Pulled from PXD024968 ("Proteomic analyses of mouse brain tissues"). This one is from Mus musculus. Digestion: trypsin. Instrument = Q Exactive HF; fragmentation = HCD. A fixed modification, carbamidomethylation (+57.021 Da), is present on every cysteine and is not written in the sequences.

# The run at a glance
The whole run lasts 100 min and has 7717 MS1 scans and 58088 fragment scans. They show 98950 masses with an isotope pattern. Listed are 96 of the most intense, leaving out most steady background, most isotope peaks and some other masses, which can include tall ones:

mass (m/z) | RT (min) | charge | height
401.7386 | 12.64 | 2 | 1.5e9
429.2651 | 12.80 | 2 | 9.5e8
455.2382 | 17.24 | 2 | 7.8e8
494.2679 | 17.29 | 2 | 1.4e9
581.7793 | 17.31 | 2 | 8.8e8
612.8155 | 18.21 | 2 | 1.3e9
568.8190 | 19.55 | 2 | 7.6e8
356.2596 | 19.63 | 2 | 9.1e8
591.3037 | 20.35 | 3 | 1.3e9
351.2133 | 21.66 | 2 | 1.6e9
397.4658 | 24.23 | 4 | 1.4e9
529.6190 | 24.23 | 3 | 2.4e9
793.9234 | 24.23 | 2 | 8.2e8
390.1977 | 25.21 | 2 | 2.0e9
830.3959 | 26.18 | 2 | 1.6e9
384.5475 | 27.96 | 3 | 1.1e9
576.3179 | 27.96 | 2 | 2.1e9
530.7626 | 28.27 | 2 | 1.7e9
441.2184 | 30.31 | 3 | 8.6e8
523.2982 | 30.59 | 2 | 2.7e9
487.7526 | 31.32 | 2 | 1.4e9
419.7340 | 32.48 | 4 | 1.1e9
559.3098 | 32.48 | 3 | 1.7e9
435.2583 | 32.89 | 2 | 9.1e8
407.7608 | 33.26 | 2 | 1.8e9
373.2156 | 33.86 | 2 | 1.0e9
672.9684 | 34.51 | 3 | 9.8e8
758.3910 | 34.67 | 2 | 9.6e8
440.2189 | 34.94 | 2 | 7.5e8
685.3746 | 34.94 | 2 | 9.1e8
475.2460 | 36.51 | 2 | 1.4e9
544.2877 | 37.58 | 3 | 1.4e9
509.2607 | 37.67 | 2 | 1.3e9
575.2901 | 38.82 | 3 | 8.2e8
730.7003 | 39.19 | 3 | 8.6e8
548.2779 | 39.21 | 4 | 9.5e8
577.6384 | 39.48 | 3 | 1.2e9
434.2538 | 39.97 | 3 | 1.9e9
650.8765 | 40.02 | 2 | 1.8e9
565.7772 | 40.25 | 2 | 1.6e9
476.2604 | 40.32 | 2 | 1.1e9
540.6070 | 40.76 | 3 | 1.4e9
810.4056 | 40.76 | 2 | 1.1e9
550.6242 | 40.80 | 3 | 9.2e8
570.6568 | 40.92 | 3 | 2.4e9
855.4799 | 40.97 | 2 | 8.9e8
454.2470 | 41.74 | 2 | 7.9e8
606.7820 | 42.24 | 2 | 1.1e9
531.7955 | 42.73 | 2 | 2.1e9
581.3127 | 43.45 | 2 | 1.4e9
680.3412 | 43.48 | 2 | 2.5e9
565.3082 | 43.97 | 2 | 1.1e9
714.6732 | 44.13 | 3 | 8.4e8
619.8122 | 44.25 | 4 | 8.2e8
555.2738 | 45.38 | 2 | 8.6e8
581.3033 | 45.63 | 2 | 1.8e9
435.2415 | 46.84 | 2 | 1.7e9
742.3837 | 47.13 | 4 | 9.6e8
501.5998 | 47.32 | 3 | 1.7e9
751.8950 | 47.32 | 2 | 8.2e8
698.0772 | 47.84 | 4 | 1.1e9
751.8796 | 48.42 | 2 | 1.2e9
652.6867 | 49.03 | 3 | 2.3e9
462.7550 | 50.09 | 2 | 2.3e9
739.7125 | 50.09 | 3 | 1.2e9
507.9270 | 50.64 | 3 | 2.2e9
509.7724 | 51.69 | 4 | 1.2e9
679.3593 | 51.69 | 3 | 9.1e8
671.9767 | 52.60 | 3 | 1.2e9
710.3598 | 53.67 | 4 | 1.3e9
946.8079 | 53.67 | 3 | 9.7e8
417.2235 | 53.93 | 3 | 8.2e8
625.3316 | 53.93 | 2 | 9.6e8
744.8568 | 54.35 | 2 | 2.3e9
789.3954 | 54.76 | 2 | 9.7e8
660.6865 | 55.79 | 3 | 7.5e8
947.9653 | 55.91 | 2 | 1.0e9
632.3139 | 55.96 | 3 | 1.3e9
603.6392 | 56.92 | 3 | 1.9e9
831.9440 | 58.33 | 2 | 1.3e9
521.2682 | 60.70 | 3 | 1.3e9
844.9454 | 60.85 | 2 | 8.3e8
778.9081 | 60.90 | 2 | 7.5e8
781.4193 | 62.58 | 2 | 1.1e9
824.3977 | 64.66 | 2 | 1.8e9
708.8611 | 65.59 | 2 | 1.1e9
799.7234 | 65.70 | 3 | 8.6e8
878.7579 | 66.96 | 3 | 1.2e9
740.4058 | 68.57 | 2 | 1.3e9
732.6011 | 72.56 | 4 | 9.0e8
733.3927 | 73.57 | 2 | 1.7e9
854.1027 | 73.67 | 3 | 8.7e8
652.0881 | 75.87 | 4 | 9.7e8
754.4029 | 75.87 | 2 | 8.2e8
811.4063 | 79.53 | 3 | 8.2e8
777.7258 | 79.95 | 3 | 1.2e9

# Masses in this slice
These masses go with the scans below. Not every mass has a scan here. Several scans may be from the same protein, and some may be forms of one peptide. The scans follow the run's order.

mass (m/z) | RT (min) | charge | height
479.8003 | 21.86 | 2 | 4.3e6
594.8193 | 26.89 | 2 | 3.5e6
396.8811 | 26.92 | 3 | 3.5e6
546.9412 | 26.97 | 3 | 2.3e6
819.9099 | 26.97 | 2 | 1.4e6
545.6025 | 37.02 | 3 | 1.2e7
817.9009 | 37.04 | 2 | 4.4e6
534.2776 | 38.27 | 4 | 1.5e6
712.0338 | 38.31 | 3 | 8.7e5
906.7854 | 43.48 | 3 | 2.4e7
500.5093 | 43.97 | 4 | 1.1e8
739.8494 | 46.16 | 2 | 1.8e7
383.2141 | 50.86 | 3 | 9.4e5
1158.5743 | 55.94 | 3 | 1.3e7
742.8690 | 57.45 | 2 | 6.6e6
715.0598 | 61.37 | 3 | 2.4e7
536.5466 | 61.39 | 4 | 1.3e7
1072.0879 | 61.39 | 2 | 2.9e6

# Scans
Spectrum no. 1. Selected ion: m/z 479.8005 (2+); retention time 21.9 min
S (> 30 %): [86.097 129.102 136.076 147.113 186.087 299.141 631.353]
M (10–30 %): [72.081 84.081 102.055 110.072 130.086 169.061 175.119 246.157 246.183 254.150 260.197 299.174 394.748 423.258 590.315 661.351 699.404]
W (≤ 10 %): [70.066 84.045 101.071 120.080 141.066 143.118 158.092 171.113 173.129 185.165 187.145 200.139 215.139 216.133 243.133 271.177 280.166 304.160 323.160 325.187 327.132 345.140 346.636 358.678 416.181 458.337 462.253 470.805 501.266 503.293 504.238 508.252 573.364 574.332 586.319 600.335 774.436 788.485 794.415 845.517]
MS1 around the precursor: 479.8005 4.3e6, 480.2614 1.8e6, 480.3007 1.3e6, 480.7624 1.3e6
Candidates: {"LGSKDVVIK": "99%"}
From: Succinate--CoA ligase [ADP-forming] subunit beta, mitochondrial (Sucla2, Q9Z2I9)
Peak labels:
72.081,imm(V)
84.081,imm(K-NH3)
86.097,imm(L/I)
129.102,y(1)-H2O
130.086,y(1)-NH3
143.118,a(2)
147.113,y(1)
171.113,b(2)
260.197,y(2)
394.748,y(7)²⁺
423.258,y(8)²⁺
458.337,y(4)
501.266,b(5)
573.364,y(5)
600.335,b(6)
699.404,b(7)
788.485,y(7)
845.517,y(8)
Probable co-eluting peptide: ANIAGATDVK (2+, m/z 480.26): b(2) 186.087, y(2) 246.183, b(3) 299.174, y(4) 462.253, y(6) 590.315, y(7) 661.351, y(8) 774.436

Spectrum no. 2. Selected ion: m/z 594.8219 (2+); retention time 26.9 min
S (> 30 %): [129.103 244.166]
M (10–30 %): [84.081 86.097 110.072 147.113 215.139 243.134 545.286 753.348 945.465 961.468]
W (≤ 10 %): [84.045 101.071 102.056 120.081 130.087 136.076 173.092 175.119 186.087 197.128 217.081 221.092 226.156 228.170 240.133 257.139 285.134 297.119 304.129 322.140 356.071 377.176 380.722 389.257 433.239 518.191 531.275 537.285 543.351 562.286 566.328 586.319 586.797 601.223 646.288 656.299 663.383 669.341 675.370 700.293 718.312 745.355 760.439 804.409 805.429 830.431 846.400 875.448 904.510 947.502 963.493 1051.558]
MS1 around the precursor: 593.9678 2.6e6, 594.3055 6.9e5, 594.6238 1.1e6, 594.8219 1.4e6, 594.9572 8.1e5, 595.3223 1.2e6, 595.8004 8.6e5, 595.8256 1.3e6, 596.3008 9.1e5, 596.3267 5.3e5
Candidates: {"VKGDMDVTVPK": "90%"}
From: AHNAK nucleoprotein (Ahnak, E9Q616)
Peak labels:
84.081,imm(K-NH3)
129.103,y(1)-H2O
130.087,y(1)-NH3
147.113,y(1)
226.156,y(2)-H2O
228.170,b(2)
244.166,y(2)
543.351,y(5)
545.286,y(10)²⁺
646.288,b(6)
745.355,b(7)
846.400,b(8)
945.465,b(9)
961.468,y(9)

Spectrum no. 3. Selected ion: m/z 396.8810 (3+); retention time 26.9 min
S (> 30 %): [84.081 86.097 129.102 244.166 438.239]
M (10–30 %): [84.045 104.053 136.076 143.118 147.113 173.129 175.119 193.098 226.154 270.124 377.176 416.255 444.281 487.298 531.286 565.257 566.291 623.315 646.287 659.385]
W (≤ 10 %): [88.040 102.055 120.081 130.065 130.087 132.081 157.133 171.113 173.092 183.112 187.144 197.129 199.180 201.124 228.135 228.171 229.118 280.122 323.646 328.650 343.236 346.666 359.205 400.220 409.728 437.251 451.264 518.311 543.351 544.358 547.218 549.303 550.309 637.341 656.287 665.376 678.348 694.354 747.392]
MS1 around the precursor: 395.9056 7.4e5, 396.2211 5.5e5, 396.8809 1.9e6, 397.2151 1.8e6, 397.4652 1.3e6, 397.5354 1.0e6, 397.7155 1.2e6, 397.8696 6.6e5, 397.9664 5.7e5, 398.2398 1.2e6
The same neutral mass as scan 2, in a different charge state and at about the same time. Shared peaks include scan 2's b(2), b(6), y(1), y(2) and y(5).
Candidates: {"VKGDMDVTVPK": "99%"}
From: AHNAK nucleoprotein (Ahnak, E9Q616)
Peak labels:
84.081,imm(K-NH3)
88.040,imm(D)
104.053,imm(M)
129.102,y(1)-H2O
130.087,y(1)-NH3
147.113,y(1)
226.154,y(2)-H2O
228.171,b(2)
244.166,y(2)
323.646,b(6)²⁺
343.236,y(3)
400.220,b(4)
444.281,y(4)
543.351,y(5)
646.287,b(6)

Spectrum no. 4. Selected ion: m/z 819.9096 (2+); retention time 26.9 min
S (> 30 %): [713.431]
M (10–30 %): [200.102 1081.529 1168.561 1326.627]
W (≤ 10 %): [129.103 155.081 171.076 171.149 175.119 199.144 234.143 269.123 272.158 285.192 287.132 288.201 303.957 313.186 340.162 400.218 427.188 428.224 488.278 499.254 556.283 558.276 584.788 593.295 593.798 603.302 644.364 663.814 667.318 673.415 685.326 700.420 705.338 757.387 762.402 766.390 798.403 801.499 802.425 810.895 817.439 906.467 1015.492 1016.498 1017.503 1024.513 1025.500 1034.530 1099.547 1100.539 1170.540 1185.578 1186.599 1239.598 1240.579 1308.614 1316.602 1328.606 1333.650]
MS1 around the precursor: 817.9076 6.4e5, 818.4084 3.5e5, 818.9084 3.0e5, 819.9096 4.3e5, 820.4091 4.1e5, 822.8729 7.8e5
Candidates: {"AGAISASGPELEGAGHSK": "99%"}
From: AHNAK nucleoprotein (Ahnak, E9Q616)
Peak labels:
129.103,y(1)-H2O
200.102,b(3)
234.143,y(2)
272.158,AIS internal
285.192,a(4)
313.186,b(4)
400.218,b(5)
428.224,y(4)
499.254,y(5)
556.283,y(6)
584.788,y(12)²⁺
663.814,y(14)²⁺
667.318,y(7)-H2O
685.326,y(7)
798.403,y(8)
810.895,p-H2O²⁺
1024.513,y(10)
1081.529,y(11)
1168.561,y(12)
1239.598,y(13)
1308.614,y(14)-H2O
1326.627,y(14)

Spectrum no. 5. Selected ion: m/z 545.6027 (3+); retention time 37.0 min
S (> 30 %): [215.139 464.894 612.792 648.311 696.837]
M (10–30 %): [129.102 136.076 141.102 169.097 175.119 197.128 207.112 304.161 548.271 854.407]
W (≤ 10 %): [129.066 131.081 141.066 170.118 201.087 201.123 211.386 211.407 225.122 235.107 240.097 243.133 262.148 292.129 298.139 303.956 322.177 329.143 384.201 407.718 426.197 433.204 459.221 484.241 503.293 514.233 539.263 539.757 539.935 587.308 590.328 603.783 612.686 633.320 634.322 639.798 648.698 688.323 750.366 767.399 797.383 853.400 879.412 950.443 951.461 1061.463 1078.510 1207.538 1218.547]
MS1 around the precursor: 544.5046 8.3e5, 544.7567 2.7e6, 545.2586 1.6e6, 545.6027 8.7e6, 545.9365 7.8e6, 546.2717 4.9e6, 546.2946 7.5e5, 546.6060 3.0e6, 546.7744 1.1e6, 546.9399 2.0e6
Candidates: {"ELPAEQAEYCIRR": "99%"}
From: Alpha-actinin-3 (Actn3, O88990)
Peak labels:
136.076,imm(Y)
141.102,PA-CO internal
169.097,PA internal
175.119,y(1)
201.087,AE internal
215.139,a(2)
225.122,b(2)-H2O
243.133,b(2)
298.139,PAE internal
322.177,b(3)-H2O
329.143,AEQ internal
384.201,y(5)²⁺
426.197,PAEQ internal
464.894,y(11)³⁺
484.241,y(7)²⁺
539.263,y(8)-H2O²⁺
539.757,y(8)-NH3²⁺
548.271,y(8)²⁺
587.308,y(4)-NH3
603.783,y(9)-H2O²⁺
612.792,y(9)²⁺
639.798,y(10)-NH3²⁺
648.311,y(10)²⁺
688.323,y(11)-NH3²⁺
696.837,y(11)²⁺
750.366,y(5)-NH3
767.399,y(5)
879.412,y(6)-NH3
950.443,y(7)-NH3
1078.510,y(8)-NH3

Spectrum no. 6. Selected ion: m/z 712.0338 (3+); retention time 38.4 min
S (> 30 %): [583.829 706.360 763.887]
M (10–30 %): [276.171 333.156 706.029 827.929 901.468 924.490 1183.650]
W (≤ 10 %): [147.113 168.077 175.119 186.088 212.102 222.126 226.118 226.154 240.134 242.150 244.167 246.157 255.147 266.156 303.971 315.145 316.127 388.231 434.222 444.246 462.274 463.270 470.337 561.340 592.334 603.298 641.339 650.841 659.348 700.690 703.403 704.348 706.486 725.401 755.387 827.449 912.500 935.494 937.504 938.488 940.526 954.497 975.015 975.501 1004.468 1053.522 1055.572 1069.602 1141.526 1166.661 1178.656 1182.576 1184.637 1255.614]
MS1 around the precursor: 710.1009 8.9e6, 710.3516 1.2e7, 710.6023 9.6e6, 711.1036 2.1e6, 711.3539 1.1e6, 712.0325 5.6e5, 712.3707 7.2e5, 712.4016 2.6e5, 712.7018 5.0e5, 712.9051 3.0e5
Candidates: {"QGFFKPEYGRPSVSAPNPR": "99%"}
From: Valine--tRNA ligase (Vars1, Q9Z1Q9)
Peak labels:
168.077,b(2)-H2O
175.119,y(1)
186.088,b(2)
212.102,PN internal
226.154,KP internal
255.147,y(2)-NH3
276.171,FK internal
315.145,b(3)-H2O
316.127,b(3)-NH3
333.156,b(3)
641.339,y(6)
650.841,y(12)²⁺
706.029,p-H2O³⁺
706.360,p-NH3³⁺
755.387,y(14)-NH3²⁺
763.887,y(14)²⁺
827.449,y(8)
827.929,y(15)²⁺
901.468,y(16)²⁺
924.490,y(9)
975.015,y(17)²⁺

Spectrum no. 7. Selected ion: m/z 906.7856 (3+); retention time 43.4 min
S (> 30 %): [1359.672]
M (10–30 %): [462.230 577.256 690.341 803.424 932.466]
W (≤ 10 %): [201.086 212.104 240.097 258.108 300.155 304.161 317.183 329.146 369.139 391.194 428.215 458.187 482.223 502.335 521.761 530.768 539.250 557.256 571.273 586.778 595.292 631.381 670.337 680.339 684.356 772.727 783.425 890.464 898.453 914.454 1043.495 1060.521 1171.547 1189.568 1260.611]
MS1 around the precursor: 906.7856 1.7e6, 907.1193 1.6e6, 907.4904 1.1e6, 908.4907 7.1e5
Candidates: {"GWGAPLLSRMLHGP(ox)GQAGETSPVPER picked at isotope +2": "15%", "GWGAPLLSRM(ox)LHGPGQ(deam)AGETSPVPER picked at isotope +1": "15%", "GWGAPLLSRM(ox)LHGPGQAGETSPVPER picked at isotope +2": "10%", "M(ox)GLLWYLMSLSFYGILQSHASER": "10%"}
From: Hexokinase-1 (Hk1, P17710), if the peptide is right
Peak labels for the leading candidate:
240.097,AGE-H2O internal
258.108,AGE internal
304.161,y(2)
521.761,y(10)²⁺
914.454,y(8)
1060.521,b(21)²⁺

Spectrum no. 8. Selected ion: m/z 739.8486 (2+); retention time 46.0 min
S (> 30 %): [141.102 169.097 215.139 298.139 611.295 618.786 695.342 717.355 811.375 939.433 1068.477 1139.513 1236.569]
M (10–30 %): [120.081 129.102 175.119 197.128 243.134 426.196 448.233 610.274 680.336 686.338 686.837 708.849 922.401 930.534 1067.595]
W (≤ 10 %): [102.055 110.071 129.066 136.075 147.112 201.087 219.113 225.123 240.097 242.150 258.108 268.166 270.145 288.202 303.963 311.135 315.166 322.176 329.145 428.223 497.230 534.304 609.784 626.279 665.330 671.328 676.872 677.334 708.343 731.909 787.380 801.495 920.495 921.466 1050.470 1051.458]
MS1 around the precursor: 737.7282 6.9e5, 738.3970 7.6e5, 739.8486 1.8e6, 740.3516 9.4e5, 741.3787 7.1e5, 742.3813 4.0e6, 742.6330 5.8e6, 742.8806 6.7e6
Relative to scan 5, this peptide measures about 156.10 Da lighter. The peaks in common include scan 5's b(2) and y(1). Moved by the same mass, divided by the ion's charge: that scan's y(5) to 611.295 (y(4) here), y(11)²⁺ to 618.786 (y(10)²⁺ here).
Candidates: {"ELPAEQAEYCIR": "99%"}
From: Alpha-actinin-3 (Actn3, O88990)
Peak labels:
102.055,a(1)
136.075,imm(Y)
141.102,PA-CO internal
169.097,PA internal
175.119,y(1)
201.087,AE internal
215.139,a(2)
225.123,b(2)-H2O
240.097,EQ-H2O internal
243.134,b(2)
258.108,EQ internal
288.202,y(2)
298.139,PAE internal
311.135,AEQ-H2O internal
322.176,b(3)-H2O
329.145,AEQ internal
426.196,PAEQ internal
448.233,y(3)
609.784,y(10)-H2O²⁺
610.274,y(10)-NH3²⁺
611.295,y(4)
618.786,y(10)²⁺
626.279,PAEQAE internal
811.375,y(6)
922.401,y(7)-NH3
939.433,y(7)
1050.470,y(8)-H2O
1051.458,y(8)-NH3
1068.477,y(8)
1139.513,y(9)
1236.569,y(10)

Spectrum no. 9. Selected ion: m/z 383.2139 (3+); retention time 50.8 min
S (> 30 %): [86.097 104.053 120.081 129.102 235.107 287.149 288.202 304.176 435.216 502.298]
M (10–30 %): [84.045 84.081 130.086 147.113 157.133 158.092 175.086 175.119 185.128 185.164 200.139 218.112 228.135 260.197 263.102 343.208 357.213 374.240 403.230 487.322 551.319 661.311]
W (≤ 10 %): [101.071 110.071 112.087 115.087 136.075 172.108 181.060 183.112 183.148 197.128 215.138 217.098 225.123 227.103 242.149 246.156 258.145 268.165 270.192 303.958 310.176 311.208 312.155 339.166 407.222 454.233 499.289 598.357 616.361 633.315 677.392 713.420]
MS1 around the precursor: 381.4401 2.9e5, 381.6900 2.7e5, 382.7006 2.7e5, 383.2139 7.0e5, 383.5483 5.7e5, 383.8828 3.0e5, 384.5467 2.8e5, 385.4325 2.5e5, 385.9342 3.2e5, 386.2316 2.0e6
Candidates: {"FRMPEINIK": "99%"}
From: AHNAK nucleoprotein (Ahnak, E9Q616)
Peak labels:
84.045,imm(E-H2O)
84.081,imm(K-NH3)
86.097,imm(L/I)
104.053,imm(M)
112.087,imm(R-NH3)
120.081,imm(F)
129.102,y(1)-H2O
130.086,y(1)-NH3
147.113,y(1)
200.139,IN-CO internal
218.112,b(3)²⁺
227.103,PE internal
228.135,IN internal
260.197,y(2)
287.149,b(2)-NH3
304.176,b(2)
357.213,y(6)²⁺
374.240,y(3)
407.222,a(3)
435.216,b(3)
487.322,y(4)
598.357,y(5)-H2O
616.361,y(5)
633.315,a(5)
661.311,b(5)
713.420,y(6)

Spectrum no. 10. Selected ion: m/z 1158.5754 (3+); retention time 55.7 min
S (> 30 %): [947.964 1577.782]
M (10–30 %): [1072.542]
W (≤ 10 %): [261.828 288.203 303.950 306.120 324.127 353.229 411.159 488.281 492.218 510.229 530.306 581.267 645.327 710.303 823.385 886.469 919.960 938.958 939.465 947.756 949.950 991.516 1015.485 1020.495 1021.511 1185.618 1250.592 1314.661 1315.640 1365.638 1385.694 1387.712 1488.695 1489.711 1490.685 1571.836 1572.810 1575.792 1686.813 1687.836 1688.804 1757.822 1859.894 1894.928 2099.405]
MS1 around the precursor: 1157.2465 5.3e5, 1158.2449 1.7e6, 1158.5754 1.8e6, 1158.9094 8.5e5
Candidates: unidentified

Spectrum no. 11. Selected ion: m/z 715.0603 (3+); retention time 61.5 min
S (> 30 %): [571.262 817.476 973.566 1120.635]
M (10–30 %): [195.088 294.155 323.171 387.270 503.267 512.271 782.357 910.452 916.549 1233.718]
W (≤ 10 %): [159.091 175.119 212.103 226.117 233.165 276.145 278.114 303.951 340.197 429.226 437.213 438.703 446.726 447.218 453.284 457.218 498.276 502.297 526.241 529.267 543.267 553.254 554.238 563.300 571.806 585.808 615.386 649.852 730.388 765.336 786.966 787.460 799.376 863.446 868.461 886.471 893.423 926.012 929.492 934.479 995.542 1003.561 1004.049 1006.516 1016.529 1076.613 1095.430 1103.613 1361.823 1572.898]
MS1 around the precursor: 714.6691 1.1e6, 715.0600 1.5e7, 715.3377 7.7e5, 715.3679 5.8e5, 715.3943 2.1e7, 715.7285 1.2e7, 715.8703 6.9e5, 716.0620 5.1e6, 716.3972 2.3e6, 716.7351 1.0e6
Candidates: {"HGVYNPNKIFGVTTLDIVR": "99%"}
From: Malate dehydrogenase, mitochondrial (Mdh2, P08249)
Peak labels:
175.119,y(1)
195.088,b(2)
212.103,NP internal
276.145,b(3)-H2O
278.114,YN internal
294.155,b(3)
340.197,PNK internal
387.270,y(3)
429.226,a(4)
446.726,b(8)-H2O²⁺
447.218,b(8)-NH3²⁺
453.284,PNKI internal
457.218,b(4)
502.297,y(4)
503.267,b(9)-H2O²⁺
512.271,b(9)²⁺
543.267,a(5)
553.254,b(5)-H2O
554.238,b(5)-NH3
571.262,b(5)
585.808,b(10)²⁺
615.386,y(5)
765.336,b(7)-NH3
782.357,b(7)
786.966,y(14)²⁺
787.460,y(14)²⁺ isotope
817.476,y(7)
893.423,b(8)-NH3
910.452,b(8)
916.549,y(8)
973.566,y(9)
1003.561,y(18)²⁺
1006.516,b(9)-NH3
1103.613,y(10)-NH3
1120.635,y(10)
1233.718,y(11)
1361.823,y(12)
1572.898,y(14)

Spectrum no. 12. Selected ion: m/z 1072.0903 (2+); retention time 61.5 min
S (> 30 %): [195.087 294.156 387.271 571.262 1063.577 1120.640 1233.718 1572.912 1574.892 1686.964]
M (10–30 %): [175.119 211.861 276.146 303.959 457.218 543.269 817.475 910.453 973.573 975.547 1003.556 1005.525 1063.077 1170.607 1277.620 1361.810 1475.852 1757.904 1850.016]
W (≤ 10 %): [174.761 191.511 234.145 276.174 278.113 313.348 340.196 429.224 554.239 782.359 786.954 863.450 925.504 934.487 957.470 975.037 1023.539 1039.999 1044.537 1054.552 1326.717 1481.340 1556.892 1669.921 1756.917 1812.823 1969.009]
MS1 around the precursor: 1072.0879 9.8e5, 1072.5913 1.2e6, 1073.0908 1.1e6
The same neutral mass as scan 11, in a different charge state and at about the same time. Shared peaks include that scan's y(7), y(9), y(10), y(11), y(12), y(14), y(14)²⁺ and y(18)²⁺.
Candidates: {"HGVYNPNKIFGVTTLDIVR": "99%"}
From: Malate dehydrogenase, mitochondrial (Mdh2, P08249)
Peak labels:
175.119,y(1)
195.087,b(2)
276.146,b(3)-H2O
278.113,YN internal
294.156,b(3)
340.196,PNK internal
387.271,y(3)
429.224,a(4)
457.218,b(4)
543.269,a(5)
554.239,b(5)-NH3
571.262,b(5)
782.359,b(7)
786.954,y(14)²⁺
817.475,y(7)
910.453,b(8)
925.504,y(16)²⁺
973.573,y(9)
975.037,y(17)²⁺
1003.556,y(18)²⁺
1005.525,b(9)-H2O
1023.539,b(9)
1063.077,p-H2O²⁺
1063.577,p-NH3²⁺
1120.640,y(10)
1170.607,b(10)
1233.718,y(11)
1361.810,y(12)
1475.852,y(13)
1572.912,y(14)
1669.921,y(15)-NH3
1686.964,y(15)
1756.917,b(16)
1850.016,y(16)

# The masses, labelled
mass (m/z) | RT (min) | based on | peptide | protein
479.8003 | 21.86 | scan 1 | LGSKDVVIK | Sucla2
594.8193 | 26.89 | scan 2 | VKGDMDVTVPK | Ahnak
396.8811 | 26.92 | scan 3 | VKGDMDVTVPK | Ahnak
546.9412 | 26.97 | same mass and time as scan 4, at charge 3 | AGAISASGPELEGAGHSK | Ahnak
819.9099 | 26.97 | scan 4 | AGAISASGPELEGAGHSK | Ahnak
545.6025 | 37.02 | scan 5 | ELPAEQAEYCIRR | Actn3
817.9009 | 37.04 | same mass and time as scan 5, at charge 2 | ELPAEQAEYCIRR | Actn3
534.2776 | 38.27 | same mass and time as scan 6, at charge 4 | QGFFKPEYGRPSVSAPNPR | Vars1
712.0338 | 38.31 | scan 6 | QGFFKPEYGRPSVSAPNPR | Vars1
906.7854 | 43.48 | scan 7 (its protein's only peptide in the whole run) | GWGAPLLSRMLHGP(ox)GQAGETSPVPER picked at isotope +2 (only a guess) | Hk1, if the peptide is right (rests on one peptide)
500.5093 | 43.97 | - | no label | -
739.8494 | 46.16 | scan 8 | ELPAEQAEYCIR | Actn3
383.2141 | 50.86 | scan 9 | FRMPEINIK | Ahnak
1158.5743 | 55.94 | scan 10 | no label | -
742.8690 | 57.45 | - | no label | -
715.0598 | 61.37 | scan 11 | HGVYNPNKIFGVTTLDIVR | Mdh2
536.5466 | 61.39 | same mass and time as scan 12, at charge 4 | HGVYNPNKIFGVTTLDIVR | Mdh2
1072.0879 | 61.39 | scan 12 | HGVYNPNKIFGVTTLDIVR | Mdh2

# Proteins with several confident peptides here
- Scans 2, 3, 4 and 9: 3 peptides of AHNAK nucleoprotein (Ahnak, E9Q616). These scans cover residues 228-245, 1208-1218 and 4615-4623 of its 5656 residues.
- Scans 5 and 8: 2 peptides of Alpha-actinin-3 (Actn3, O88990). These scans cover residues 859-871 of its 900 residues.